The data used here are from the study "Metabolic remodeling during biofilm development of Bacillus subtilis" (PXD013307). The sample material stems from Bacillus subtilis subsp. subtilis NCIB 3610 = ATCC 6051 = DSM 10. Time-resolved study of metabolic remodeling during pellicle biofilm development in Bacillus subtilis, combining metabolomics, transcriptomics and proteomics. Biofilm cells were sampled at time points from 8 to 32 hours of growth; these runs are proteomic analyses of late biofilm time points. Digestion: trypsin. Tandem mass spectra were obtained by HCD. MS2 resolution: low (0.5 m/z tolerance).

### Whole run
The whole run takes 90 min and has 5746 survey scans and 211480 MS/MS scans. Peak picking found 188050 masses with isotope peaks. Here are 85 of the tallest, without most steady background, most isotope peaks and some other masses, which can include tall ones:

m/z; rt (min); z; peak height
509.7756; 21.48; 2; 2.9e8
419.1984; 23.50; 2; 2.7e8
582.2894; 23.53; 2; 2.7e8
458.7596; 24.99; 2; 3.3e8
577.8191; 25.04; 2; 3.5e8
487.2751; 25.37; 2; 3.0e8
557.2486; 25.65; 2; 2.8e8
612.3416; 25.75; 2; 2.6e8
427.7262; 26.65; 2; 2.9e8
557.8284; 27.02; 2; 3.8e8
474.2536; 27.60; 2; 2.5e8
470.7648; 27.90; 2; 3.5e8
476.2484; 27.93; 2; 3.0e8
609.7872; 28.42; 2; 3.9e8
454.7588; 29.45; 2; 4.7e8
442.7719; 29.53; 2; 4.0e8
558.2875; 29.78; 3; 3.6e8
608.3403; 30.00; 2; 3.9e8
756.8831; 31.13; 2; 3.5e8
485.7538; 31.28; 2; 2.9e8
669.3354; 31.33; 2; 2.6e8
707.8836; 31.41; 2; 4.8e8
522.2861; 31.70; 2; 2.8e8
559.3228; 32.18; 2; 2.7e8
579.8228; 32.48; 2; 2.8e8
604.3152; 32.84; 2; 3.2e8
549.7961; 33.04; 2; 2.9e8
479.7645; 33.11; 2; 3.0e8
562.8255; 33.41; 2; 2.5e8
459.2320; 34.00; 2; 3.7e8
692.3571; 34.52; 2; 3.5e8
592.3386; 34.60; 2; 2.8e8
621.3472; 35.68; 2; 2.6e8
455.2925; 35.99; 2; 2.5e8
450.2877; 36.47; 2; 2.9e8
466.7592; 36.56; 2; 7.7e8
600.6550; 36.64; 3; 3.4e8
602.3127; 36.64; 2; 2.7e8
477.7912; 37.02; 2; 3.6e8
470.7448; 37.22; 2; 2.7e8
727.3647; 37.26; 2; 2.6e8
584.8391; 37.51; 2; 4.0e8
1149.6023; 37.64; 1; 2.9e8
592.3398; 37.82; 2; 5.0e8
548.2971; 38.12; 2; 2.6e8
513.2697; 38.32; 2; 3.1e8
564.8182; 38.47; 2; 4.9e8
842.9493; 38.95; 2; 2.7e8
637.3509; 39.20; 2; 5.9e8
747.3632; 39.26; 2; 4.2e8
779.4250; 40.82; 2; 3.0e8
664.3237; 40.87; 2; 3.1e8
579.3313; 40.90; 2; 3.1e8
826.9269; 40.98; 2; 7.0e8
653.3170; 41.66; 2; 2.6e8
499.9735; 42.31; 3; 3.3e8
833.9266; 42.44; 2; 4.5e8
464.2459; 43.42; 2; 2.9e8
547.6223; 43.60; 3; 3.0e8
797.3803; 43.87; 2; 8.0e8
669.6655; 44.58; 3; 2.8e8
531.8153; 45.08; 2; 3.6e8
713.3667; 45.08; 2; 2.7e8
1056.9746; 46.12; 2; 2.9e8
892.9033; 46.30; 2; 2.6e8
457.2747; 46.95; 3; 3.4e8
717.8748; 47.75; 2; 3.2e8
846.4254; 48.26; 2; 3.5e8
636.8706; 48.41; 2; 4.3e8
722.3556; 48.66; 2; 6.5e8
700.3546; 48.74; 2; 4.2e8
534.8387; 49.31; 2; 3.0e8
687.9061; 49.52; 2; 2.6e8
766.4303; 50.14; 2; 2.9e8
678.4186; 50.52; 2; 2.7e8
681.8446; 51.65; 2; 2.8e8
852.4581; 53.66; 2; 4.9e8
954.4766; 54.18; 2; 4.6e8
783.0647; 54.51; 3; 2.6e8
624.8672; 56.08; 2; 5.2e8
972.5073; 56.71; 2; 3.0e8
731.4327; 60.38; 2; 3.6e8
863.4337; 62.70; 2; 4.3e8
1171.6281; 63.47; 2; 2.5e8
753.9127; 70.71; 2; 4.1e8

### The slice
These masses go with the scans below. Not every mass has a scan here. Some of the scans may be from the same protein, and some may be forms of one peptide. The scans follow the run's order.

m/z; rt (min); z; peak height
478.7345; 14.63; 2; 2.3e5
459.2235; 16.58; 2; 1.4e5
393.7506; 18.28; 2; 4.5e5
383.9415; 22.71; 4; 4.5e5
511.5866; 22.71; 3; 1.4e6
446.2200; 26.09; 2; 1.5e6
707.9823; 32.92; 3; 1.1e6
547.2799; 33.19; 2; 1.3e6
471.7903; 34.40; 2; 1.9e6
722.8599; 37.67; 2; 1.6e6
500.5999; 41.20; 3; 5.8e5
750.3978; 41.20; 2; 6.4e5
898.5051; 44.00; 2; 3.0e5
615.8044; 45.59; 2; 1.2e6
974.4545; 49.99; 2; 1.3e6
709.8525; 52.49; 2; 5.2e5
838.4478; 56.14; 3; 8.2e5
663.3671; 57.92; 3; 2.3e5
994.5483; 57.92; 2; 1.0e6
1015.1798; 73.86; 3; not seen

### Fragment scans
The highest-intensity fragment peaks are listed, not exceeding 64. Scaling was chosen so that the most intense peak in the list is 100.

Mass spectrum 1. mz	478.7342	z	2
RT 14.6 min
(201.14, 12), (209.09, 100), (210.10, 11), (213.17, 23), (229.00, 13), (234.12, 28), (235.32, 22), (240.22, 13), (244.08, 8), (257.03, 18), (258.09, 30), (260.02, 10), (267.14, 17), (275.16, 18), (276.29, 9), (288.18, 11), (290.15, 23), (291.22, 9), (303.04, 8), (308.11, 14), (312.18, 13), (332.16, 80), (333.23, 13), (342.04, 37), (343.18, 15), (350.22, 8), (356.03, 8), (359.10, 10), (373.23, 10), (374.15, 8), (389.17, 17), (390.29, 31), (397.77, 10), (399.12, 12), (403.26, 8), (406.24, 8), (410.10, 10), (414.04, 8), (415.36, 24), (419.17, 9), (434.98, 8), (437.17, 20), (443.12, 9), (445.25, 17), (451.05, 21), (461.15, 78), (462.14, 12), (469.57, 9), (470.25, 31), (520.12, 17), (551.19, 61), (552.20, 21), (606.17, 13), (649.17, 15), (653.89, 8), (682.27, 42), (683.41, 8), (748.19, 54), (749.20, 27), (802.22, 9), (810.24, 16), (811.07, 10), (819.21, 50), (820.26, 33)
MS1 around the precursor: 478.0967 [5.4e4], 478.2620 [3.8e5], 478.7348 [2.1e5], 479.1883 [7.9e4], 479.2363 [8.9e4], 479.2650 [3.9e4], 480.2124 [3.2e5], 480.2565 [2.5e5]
Assigned peaks:
- 275.16: y2+ +QK
- 406.24: y3+ +M
- 520.12: y4+ +N
- 649.17: y5+ +E
- 748.19: y6+ +V
- 819.21: y7+ +A
- 209.09: b2+ +HA
- 308.11: b3+ +V
- 437.17: b4+ +E
- 551.19: b5+ +N
- 682.27: b6+ +M
- 810.24: b7+ +Q
- 258.09: y2-NH3+
- 389.17: y3-NH3+
- 290.15: b3-H2O+
- 419.17: b4-H2O+
- 552.20: b5+ iso1
- 683.41: b6+ iso1
- 749.20: y6+ iso1
- 811.07: b7+ iso1
- 820.26: y7+ iso1
Likeliest peptide: HAVENMQK
ID confidence: confident

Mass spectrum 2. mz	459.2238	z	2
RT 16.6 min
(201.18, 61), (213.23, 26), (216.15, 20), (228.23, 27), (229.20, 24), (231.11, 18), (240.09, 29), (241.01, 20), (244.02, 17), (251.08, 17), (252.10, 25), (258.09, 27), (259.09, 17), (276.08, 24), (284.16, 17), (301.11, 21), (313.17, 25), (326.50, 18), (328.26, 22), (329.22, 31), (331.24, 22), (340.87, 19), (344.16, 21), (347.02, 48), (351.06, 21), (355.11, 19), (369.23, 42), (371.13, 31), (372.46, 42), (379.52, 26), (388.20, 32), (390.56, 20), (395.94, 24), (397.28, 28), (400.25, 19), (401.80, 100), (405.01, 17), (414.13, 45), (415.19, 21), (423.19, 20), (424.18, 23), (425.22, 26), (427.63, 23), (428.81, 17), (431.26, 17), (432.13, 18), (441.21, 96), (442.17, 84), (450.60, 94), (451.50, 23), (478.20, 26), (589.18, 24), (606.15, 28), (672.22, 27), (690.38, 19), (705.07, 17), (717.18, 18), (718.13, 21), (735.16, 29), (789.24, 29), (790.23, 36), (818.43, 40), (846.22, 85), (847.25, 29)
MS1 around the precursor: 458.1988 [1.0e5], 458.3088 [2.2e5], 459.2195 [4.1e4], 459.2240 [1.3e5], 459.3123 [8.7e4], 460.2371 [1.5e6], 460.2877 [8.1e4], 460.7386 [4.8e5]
Assigned peaks: nothing assigned
Likeliest peptide: none found

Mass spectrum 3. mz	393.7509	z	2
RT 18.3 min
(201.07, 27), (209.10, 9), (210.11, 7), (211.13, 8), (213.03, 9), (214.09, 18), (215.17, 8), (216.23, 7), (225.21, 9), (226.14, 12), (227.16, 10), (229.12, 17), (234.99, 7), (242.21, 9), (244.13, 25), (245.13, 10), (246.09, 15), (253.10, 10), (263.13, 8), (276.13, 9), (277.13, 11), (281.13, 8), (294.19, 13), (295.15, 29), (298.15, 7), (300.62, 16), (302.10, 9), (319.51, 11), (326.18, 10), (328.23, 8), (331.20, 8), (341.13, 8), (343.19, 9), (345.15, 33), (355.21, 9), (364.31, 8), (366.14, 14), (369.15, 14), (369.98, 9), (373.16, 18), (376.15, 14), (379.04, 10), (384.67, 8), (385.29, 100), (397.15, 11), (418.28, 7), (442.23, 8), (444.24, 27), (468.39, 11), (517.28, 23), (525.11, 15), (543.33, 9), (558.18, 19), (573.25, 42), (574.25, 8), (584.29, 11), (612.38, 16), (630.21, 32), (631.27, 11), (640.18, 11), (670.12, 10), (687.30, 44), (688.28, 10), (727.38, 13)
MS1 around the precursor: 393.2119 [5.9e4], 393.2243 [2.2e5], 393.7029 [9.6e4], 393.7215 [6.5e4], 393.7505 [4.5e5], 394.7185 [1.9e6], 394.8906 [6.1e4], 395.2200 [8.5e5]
Assigned peaks:
- 418.28: y4+
- 517.28: y5+ +V
- 630.21: y6+ +L
- 369.15: b3+ +RLV
- 468.39: b4+ +V
- 263.13: b5++ +G
- 612.38: b6+ +S
- 302.10: y3-NH3+
- 253.10: b2-NH3+
- 242.21: a2+
- 341.13: a3+
- 384.67: parent-H2O++
- 631.27: y6+ iso1
Likeliest peptide: RLVVGSR
ID confidence: fairly confident

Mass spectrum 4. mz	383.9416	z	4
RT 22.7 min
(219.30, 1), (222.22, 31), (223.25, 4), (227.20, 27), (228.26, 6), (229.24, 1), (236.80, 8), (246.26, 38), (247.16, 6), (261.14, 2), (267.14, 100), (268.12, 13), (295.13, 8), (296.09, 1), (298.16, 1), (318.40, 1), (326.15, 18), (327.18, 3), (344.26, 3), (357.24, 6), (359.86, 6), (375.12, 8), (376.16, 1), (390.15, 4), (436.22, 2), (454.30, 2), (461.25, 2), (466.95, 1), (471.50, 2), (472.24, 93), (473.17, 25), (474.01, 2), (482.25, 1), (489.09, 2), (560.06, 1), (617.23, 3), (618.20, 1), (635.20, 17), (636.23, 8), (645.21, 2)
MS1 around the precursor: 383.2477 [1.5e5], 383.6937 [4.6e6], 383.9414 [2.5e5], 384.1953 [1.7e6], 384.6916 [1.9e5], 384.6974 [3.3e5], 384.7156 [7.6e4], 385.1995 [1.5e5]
Assigned peaks: nothing assigned
Likeliest peptide: VGEEADALHEHGIR
ID confidence: fairly confident

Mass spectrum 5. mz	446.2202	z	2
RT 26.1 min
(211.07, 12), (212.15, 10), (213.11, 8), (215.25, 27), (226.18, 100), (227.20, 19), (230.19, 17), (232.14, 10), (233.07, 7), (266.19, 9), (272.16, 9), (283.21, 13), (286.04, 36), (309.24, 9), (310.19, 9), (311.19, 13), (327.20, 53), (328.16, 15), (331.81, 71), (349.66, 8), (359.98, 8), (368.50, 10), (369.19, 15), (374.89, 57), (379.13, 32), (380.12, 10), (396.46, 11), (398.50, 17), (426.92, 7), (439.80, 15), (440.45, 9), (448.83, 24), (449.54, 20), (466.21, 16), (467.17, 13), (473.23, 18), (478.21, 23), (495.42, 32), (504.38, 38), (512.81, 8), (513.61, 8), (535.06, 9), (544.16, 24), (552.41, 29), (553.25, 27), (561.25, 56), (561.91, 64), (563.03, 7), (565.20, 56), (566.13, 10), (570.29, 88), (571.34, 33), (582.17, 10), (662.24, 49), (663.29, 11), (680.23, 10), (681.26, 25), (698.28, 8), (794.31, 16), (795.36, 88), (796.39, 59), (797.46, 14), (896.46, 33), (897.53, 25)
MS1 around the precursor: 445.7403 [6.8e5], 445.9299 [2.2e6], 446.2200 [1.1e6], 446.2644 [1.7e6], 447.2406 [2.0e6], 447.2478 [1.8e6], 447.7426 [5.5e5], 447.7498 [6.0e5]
Assigned peaks:
- 232.14: y2+ +GR
- 379.13: y3+ +F
- 478.21: y4+ +V
- 565.20: y5+ +S
- 283.21: y5++
- 662.24: y6+ +P
- 331.81: y6++
- 327.20: b4+
- 380.12: y3+ iso1
- 566.13: y5+ iso1
- 663.29: y6+ iso1
Likeliest peptide: GGDPSVFGR
ID confidence: confident

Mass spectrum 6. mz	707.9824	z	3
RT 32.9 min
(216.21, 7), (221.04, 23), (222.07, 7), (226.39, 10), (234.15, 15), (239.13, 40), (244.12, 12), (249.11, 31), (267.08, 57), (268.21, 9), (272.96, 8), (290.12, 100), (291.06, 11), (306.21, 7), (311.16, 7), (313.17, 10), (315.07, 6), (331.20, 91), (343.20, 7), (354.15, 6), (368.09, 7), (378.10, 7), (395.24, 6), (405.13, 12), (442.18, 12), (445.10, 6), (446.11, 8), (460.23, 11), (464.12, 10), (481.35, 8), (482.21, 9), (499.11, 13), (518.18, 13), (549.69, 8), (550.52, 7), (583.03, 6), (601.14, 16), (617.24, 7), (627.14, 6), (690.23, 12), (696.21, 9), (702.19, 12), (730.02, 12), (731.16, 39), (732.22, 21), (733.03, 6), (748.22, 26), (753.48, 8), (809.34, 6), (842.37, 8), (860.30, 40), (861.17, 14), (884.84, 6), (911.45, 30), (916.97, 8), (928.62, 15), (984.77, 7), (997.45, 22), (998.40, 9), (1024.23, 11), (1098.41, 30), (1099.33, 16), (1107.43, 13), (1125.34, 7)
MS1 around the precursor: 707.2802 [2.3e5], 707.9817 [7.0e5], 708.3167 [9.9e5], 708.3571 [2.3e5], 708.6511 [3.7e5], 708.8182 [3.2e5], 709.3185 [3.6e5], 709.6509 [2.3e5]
Assigned peaks:
- 290.12: y2+ +DR
- 405.13: y3+ +D
- 518.18: y4+ +I
- 617.24: y5+ +V
- 860.30: y7+ +EN
- 997.45: y8+ +H
- 499.11: y8++
- 1098.41: y9+ +T
- 549.69: y9++
- 884.84: y14++
- 928.62: y15++ +S
- 267.08: b2+ +HE
- 354.15: b3+ +S
- 601.14: b5+ +C[Carbamidomethyl]S
- 748.22: b6+ +F
- 911.45: b7+ +Y
- 1024.23: b8+ +I
- 1125.34: b9+ +T
- 696.21: b11++ +HE
- 753.48: b12++ +N
- 916.97: b15++ +VID
- 842.37: y7-H2O+
- 249.11: b2-H2O+
- 1107.43: b9-H2O+
- 239.13: a2+
- 702.19: parent-H2O+++
- 861.17: y7+ iso1
- 998.40: y8+ iso1
- 1099.33: y9+ iso1
Likeliest peptide: HESC[Carbamidomethyl]SFYITHENVIDDR
ID confidence: confident

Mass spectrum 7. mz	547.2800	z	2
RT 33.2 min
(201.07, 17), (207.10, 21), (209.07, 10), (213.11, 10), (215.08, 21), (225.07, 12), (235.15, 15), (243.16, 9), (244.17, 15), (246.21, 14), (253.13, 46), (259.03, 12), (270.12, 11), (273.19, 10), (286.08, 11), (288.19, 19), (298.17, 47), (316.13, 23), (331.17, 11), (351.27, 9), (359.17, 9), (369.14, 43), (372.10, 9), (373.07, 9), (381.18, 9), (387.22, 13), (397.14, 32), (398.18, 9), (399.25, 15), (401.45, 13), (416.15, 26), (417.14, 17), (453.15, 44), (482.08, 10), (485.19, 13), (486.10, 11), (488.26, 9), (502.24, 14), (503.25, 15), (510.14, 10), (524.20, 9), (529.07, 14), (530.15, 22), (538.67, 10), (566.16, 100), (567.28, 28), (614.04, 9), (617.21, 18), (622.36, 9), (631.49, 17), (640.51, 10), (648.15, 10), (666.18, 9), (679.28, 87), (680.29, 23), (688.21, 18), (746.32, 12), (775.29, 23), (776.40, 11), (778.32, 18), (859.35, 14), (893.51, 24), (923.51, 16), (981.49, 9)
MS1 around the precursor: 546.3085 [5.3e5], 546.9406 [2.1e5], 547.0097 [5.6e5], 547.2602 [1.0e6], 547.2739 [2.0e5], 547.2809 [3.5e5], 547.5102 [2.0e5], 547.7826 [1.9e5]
Assigned peaks:
- 453.15: y3+ +YDR
- 566.16: y4+ +L
- 679.28: y5+ +I
- 778.32: y6+ +V
- 893.51: y7+ +D
- 201.07: b2+ +EA
- 316.13: b3+ +D
- 298.17: b3-H2O+
- 397.14: b4-H2O+
- 510.14: b5-H2O+
- 288.19: a3+
- 398.18: b4-H2O+ iso1
- 567.28: y4+ iso1
- 680.29: y5+ iso1
Likeliest peptide: EADVILYDR
ID confidence: confident

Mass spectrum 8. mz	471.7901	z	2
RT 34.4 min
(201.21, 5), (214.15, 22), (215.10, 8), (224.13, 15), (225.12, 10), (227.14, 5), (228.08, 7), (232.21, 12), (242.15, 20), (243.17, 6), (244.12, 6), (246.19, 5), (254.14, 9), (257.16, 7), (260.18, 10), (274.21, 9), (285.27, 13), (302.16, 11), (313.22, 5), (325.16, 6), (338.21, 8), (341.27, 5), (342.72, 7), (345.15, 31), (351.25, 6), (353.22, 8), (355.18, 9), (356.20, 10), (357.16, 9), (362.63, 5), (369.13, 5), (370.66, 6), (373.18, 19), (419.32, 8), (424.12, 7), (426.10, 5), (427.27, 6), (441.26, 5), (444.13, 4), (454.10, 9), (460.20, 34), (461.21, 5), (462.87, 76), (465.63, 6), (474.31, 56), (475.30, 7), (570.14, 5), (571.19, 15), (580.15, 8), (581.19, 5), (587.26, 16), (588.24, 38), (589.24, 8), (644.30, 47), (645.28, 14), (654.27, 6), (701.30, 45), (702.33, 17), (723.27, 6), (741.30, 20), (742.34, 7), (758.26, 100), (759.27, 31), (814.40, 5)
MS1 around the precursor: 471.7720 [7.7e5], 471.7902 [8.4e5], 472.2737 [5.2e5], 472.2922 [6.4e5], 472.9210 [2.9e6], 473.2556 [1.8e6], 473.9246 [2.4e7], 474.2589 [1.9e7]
Assigned peaks:
- 274.21: y2+ +VR
- 373.18: y3+ +V
- 474.31: y4+ +T
- 587.26: y5+ +L
- 644.30: y6+ +G
- 758.26: y7+ +N
- 257.16: y2-NH3+
- 355.18: y3-H2O+
- 741.30: y7-NH3+
- 338.21: b4-H2O+
- 356.20: b4+ or y3-NH3+
- 462.87: parent-H2O++
- 475.30: y4+ iso1
- 645.28: y6+ iso1
- 742.34: y7-NH3+ iso1
- 759.27: y7+ iso1
Likeliest peptide: ALNGLTVVR
ID confidence: confident

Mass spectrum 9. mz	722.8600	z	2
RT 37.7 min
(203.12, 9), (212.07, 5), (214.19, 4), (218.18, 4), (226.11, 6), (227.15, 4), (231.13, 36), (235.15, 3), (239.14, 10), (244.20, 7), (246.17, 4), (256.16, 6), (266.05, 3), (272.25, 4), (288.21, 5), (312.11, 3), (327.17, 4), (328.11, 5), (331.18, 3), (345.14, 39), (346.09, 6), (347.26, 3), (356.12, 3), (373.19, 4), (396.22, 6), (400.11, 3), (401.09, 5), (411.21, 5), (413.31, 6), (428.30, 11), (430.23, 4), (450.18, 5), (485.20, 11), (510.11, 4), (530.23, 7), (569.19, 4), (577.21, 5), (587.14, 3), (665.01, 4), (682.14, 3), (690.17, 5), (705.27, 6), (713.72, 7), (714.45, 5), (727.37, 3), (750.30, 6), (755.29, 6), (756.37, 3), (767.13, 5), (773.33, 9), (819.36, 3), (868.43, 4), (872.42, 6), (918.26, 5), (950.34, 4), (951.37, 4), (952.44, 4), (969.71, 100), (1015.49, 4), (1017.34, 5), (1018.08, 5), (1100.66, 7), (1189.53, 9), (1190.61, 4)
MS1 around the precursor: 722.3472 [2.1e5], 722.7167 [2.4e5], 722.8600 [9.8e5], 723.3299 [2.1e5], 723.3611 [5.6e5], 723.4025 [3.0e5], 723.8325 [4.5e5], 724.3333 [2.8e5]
Assigned peaks:
- 288.21: y2+ +LR
- 530.23: y4+ +EI
- 773.33: y6+ +NE
- 872.42: y7+ +V
- 969.71: y8+ +P
- 485.20: y8++
- 1100.66: y9+ +M
- 231.13: b2+ +TE
- 345.14: b3+ +N
- 755.29: y6-H2O+
- 327.17: b3-H2O+
- 328.11: b3-NH3+
- 203.12: a2+
Likeliest peptide: TENMPVNEEILR
ID confidence: confident

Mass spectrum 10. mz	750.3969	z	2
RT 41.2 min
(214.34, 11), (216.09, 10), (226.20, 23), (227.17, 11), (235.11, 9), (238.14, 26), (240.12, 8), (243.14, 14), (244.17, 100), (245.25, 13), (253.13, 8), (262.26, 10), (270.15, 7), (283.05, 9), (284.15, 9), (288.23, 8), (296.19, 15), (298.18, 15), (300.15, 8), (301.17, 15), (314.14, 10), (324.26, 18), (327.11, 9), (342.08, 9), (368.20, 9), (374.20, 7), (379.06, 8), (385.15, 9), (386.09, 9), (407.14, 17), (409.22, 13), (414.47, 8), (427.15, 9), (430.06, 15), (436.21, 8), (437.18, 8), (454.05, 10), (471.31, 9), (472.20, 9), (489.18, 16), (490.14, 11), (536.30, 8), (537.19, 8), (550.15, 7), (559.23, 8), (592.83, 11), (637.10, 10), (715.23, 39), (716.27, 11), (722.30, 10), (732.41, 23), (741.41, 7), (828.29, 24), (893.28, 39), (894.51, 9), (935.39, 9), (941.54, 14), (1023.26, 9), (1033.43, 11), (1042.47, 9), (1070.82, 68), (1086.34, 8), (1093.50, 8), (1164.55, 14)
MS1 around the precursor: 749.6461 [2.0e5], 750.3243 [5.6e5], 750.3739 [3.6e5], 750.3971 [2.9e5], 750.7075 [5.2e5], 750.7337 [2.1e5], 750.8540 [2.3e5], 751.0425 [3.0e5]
Assigned peaks:
- 244.17: y2+ +PK
- 430.06: y3+ +W
- 559.23: y4+ +E
- 270.15: b2+ +LR
- 385.15: b3+ +D
- 715.23: b7+
- 828.29: b8+ +L
- 941.54: b9+ +I
- 1070.82: b10+ +E
- 226.20: y2-H2O+
- 253.13: b2-NH3+
- 368.20: b3-NH3+
- 741.41: parent-H2O++
- 716.27: b7+ iso1
Likeliest peptide: LRDSGADLIEWPK
ID confidence: confident

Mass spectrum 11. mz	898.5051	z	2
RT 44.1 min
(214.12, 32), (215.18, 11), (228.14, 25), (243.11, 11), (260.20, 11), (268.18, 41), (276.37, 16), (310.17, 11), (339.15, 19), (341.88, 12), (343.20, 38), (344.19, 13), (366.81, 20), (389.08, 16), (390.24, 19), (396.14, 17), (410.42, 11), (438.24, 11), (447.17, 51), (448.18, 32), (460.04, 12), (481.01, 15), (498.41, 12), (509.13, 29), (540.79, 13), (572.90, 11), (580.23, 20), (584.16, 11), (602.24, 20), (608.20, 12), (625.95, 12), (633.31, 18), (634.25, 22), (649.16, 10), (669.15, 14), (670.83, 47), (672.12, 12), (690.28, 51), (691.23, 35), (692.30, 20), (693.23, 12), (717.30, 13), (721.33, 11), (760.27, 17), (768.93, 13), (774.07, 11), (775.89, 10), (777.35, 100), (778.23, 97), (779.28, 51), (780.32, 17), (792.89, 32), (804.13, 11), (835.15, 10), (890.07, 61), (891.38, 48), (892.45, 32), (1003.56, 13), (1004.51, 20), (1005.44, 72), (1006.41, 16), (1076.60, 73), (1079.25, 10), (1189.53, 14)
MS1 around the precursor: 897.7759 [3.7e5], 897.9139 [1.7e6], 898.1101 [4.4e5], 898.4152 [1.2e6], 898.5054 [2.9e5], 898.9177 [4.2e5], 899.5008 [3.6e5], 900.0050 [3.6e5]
Assigned peaks: nothing assigned
Likeliest peptide: no peptide assigned

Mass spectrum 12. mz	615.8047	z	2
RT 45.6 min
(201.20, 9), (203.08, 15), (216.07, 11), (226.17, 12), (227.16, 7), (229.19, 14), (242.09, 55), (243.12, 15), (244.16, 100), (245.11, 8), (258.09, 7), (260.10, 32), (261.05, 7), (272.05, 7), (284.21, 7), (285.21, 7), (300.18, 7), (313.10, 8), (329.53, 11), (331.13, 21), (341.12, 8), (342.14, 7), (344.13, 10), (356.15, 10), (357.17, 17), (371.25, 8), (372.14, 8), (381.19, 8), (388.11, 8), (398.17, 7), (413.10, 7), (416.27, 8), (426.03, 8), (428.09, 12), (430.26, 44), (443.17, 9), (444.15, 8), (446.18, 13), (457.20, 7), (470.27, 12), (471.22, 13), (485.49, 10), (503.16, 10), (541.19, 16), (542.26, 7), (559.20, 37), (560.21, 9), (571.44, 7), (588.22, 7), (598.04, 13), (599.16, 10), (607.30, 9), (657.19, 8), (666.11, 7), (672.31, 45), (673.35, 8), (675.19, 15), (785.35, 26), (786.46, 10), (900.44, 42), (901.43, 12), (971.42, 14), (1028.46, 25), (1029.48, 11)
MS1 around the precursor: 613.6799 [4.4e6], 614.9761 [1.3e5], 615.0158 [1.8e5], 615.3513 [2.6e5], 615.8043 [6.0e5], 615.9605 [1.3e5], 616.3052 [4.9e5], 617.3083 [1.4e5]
Compared with scan 10, this peptide measures about 269.18 Da lighter. Recurring here: scan 10's y2+ and y3+. Shifted by that mass: that scan's b7+ to 446.18 (b5+ here).
Assigned peaks:
- 244.16: y2+ +PK
- 430.26: y3+ +W
- 672.31: y5+ +IE
- 785.35: y6+ +L
- 900.44: y7+ +D
- 971.42: y8+ +A
- 1028.46: y9+ +G
- 203.08: b2+ +DS
- 260.10: b3+ +G
- 331.13: b4+ +A
- 446.18: b5+ +D
- 226.17: y2-H2O+
- 413.10: y3-NH3+
- 242.09: b3-H2O+
- 313.10: b4-H2O+
- 428.09: b5-H2O+
- 541.19: b6-H2O+
- 559.20: b6+ or y4+
- 673.35: y5+ iso1
- 786.46: y6+ iso1
- 901.43: y7+ iso1
- 1029.48: y9+ iso1
Likeliest peptide: DSGADLIEWPK
ID confidence: confident

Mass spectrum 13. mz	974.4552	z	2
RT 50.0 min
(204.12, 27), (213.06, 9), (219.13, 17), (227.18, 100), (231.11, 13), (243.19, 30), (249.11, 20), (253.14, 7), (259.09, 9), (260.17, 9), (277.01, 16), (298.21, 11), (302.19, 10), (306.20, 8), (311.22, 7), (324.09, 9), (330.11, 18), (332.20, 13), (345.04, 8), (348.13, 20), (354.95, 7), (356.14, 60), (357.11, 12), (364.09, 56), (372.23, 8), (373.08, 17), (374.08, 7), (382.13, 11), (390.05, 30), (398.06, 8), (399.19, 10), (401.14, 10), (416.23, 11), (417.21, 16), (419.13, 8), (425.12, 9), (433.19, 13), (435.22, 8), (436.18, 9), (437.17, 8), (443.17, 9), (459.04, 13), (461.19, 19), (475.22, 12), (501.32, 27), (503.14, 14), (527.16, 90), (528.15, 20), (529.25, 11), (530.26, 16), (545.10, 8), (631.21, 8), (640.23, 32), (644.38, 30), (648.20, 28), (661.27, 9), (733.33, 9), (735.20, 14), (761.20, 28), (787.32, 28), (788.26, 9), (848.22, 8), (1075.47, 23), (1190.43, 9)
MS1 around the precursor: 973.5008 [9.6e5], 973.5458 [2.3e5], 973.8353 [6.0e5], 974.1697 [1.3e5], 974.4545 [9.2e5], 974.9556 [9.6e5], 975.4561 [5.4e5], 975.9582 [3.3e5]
Assigned peaks:
- 204.12: y2+ +GK
- 364.09: y3+ +C[Carbamidomethyl]
- 527.16: y4+ +Y
- 640.23: y5+ +I
- 787.32: y6+ +F
- 1075.47: y8+ +C[Carbamidomethyl]Q
- 1190.43: y9+ +D
- 644.38: y10++ +P
- 227.18: b2+ +LL
- 356.14: b3+ +E
- 503.14: b4+ +F
- 661.27: b6+ +AS
- 475.22: a4+
- 357.11: b3+ iso1
- 528.15: y4+ iso1
- 788.26: y6+ iso1
Likeliest peptide: LLEFASPDC[Carbamidomethyl]QFIYC[Carbamidomethyl]GK
ID confidence: confident

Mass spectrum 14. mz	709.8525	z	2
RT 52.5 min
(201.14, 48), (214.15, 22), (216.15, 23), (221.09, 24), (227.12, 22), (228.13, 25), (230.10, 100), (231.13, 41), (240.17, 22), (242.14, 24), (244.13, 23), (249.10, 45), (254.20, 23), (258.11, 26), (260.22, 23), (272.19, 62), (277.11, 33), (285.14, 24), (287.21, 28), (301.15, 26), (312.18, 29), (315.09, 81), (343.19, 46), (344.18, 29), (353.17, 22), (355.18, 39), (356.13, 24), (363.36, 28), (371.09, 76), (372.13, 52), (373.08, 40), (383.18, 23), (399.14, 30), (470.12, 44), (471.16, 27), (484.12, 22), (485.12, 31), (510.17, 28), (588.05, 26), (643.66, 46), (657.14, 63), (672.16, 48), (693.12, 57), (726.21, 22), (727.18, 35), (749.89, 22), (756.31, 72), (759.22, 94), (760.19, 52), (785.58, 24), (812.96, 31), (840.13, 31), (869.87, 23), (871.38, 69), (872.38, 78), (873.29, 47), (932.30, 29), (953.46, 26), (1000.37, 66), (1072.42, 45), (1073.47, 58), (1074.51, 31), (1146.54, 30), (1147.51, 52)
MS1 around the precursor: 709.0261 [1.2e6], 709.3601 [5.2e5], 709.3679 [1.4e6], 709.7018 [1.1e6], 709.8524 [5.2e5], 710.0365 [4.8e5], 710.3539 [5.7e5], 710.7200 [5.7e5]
Assigned peaks:
- 510.17: y4+
- 657.14: y5+ +F
- 756.31: y6+ +V
- 871.38: y7+ +D
- 1000.37: y8+ +E
- 1147.51: y9+ +F
- 272.19: b3+ +IGT
- 254.20: b3-H2O+
- 244.13: a3+
Likeliest peptide: IGTFEDVFFTSR
ID confidence: fairly confident

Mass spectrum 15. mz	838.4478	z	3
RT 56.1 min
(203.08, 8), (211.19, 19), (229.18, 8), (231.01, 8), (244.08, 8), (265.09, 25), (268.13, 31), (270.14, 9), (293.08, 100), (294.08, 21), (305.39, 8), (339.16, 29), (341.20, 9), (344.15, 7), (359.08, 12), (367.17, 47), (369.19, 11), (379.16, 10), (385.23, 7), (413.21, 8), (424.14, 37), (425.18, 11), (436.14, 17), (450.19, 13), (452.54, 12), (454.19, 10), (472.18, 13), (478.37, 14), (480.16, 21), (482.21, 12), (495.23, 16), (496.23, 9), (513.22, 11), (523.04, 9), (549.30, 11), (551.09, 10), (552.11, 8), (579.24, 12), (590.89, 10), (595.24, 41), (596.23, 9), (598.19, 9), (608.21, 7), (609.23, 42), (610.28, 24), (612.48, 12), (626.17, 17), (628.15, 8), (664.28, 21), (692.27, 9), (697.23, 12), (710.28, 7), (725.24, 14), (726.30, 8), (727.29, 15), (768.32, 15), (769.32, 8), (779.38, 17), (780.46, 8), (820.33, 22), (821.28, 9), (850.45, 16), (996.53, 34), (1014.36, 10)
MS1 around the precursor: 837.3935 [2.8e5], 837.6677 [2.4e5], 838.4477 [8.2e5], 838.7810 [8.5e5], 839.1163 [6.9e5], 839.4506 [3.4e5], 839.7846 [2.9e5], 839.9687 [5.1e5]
Assigned peaks:
- 413.21: y3+ +THR
- 609.23: y5+ +PV
- 305.39: y5++
- 779.38: y7+ +GI
- 850.45: y8+ +A
- 612.48: y11++ +PLY
- 768.32: y15++
- 293.08: b2+ +YE
- 424.14: b3+ +M
- 265.09: a2+
- 495.23: y4-NH3+ or a4+
- 996.53: y20++ or y9-NH3+
- 425.18: b3+ iso1
- 780.46: y7+ iso1
Likeliest peptide: YEMVPGITSGIAAPLYAGIPVTHR
ID confidence: fairly confident

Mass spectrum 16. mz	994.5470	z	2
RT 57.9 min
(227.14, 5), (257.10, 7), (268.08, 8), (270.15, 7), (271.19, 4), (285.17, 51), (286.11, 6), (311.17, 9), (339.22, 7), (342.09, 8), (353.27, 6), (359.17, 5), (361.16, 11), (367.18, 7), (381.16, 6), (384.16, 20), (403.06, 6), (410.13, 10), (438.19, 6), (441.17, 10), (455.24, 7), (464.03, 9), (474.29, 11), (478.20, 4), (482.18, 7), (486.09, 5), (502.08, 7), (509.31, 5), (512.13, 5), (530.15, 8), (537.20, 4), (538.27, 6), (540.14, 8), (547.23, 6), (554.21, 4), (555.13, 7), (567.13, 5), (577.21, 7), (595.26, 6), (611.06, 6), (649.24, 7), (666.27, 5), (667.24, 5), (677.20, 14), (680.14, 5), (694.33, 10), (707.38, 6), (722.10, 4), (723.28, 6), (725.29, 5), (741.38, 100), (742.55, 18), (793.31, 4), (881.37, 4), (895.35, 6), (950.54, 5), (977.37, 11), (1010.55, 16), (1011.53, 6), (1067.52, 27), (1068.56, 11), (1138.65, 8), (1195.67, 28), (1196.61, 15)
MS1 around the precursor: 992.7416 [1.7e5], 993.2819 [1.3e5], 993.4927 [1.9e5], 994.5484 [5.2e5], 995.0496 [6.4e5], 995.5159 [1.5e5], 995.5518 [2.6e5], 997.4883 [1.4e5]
Assigned peaks:
- 361.16: y3+ +TIK
- 474.29: y4+ +L
- 741.38: y7+ +PGL
- 1010.55: y10+ +PGD
- 1067.52: y11+ +G
- 1138.65: y12+ +A
- 1195.67: y13+ +G
- 285.17: b3+ +NGI
- 384.16: b4+ +V
- 547.23: b5+ +Y
- 694.33: b6+ +F
- 793.31: b7+ +V
- 268.08: b3-NH3+
- 367.18: b4-NH3+
- 530.15: b5-NH3+
- 677.20: b6-NH3+
- 257.10: a3+
- 666.27: a6+
- 742.55: y7+ iso1
- 1011.53: y10+ iso1
- 1068.56: y11+ iso1
- 1196.61: y13+ iso1
Likeliest peptide: NGIVYFVGAGPGDPGLLTIK
ID confidence: confident

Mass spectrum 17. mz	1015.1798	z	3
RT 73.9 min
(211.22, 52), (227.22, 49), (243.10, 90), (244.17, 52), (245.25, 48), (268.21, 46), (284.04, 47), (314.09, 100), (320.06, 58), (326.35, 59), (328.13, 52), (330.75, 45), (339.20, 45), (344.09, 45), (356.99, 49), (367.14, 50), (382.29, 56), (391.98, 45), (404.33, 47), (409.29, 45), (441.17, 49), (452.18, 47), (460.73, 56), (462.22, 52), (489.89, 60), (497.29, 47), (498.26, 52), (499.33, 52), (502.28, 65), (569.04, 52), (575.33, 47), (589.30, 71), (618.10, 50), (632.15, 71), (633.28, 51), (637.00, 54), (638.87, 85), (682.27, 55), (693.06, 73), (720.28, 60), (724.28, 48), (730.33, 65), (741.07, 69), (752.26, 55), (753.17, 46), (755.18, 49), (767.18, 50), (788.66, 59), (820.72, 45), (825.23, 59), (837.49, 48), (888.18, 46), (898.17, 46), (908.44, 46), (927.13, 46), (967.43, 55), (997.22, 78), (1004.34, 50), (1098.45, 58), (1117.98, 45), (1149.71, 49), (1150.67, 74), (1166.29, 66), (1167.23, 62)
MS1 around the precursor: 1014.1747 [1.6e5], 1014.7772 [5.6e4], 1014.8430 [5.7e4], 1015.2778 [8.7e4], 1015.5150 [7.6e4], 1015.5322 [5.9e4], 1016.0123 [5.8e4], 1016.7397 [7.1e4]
Assigned peaks: nothing assigned
Likeliest peptide: not identified

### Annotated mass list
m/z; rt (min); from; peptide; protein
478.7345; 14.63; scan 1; HAVENMQK; nasF
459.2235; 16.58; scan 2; unknown; -
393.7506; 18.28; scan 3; RLVVGSR; nasF
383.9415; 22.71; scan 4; VGEEADALHEHGIR; nasF
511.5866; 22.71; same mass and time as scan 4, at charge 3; VGEEADALHEHGIR; nasF
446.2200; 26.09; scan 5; GGDPSVFGR; nasF
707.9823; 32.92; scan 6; HESC[Carbamidomethyl]SFYITHENVIDDR; nasF
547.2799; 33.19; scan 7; EADVILYDR; nasF
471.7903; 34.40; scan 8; ALNGLTVVR; nasF
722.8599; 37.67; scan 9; TENMPVNEEILR; nasF
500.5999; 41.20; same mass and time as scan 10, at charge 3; LRDSGADLIEWPK; nasF
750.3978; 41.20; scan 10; LRDSGADLIEWPK; nasF
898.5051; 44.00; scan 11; unknown; -
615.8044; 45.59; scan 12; DSGADLIEWPK; nasF
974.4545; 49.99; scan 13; LLEFASPDC[Carbamidomethyl]QFIYC[Carbamidomethyl]GK; nasF
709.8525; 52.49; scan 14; IGTFEDVFFTSR; nasF
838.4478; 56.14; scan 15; YEMVPGITSGIAAPLYAGIPVTHR; nasF
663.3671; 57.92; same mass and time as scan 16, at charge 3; NGIVYFVGAGPGDPGLLTIK; nasF
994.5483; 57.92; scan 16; NGIVYFVGAGPGDPGLLTIK; nasF
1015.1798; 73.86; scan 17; unknown; -

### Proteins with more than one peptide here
- Scans 1, 3, 4, 5, 6, 7, 8, 9, 10, 12, 13, 14, 15 and 16: 14 peptides of Uroporphyrinogen-III C-methyltransferase (nasF, P42437). These scans cover residues 5-24, 31-39, 45-60, 80-88, 91-137, 274-286, 289-300, 302-313 and 365-396 of its 483 residues.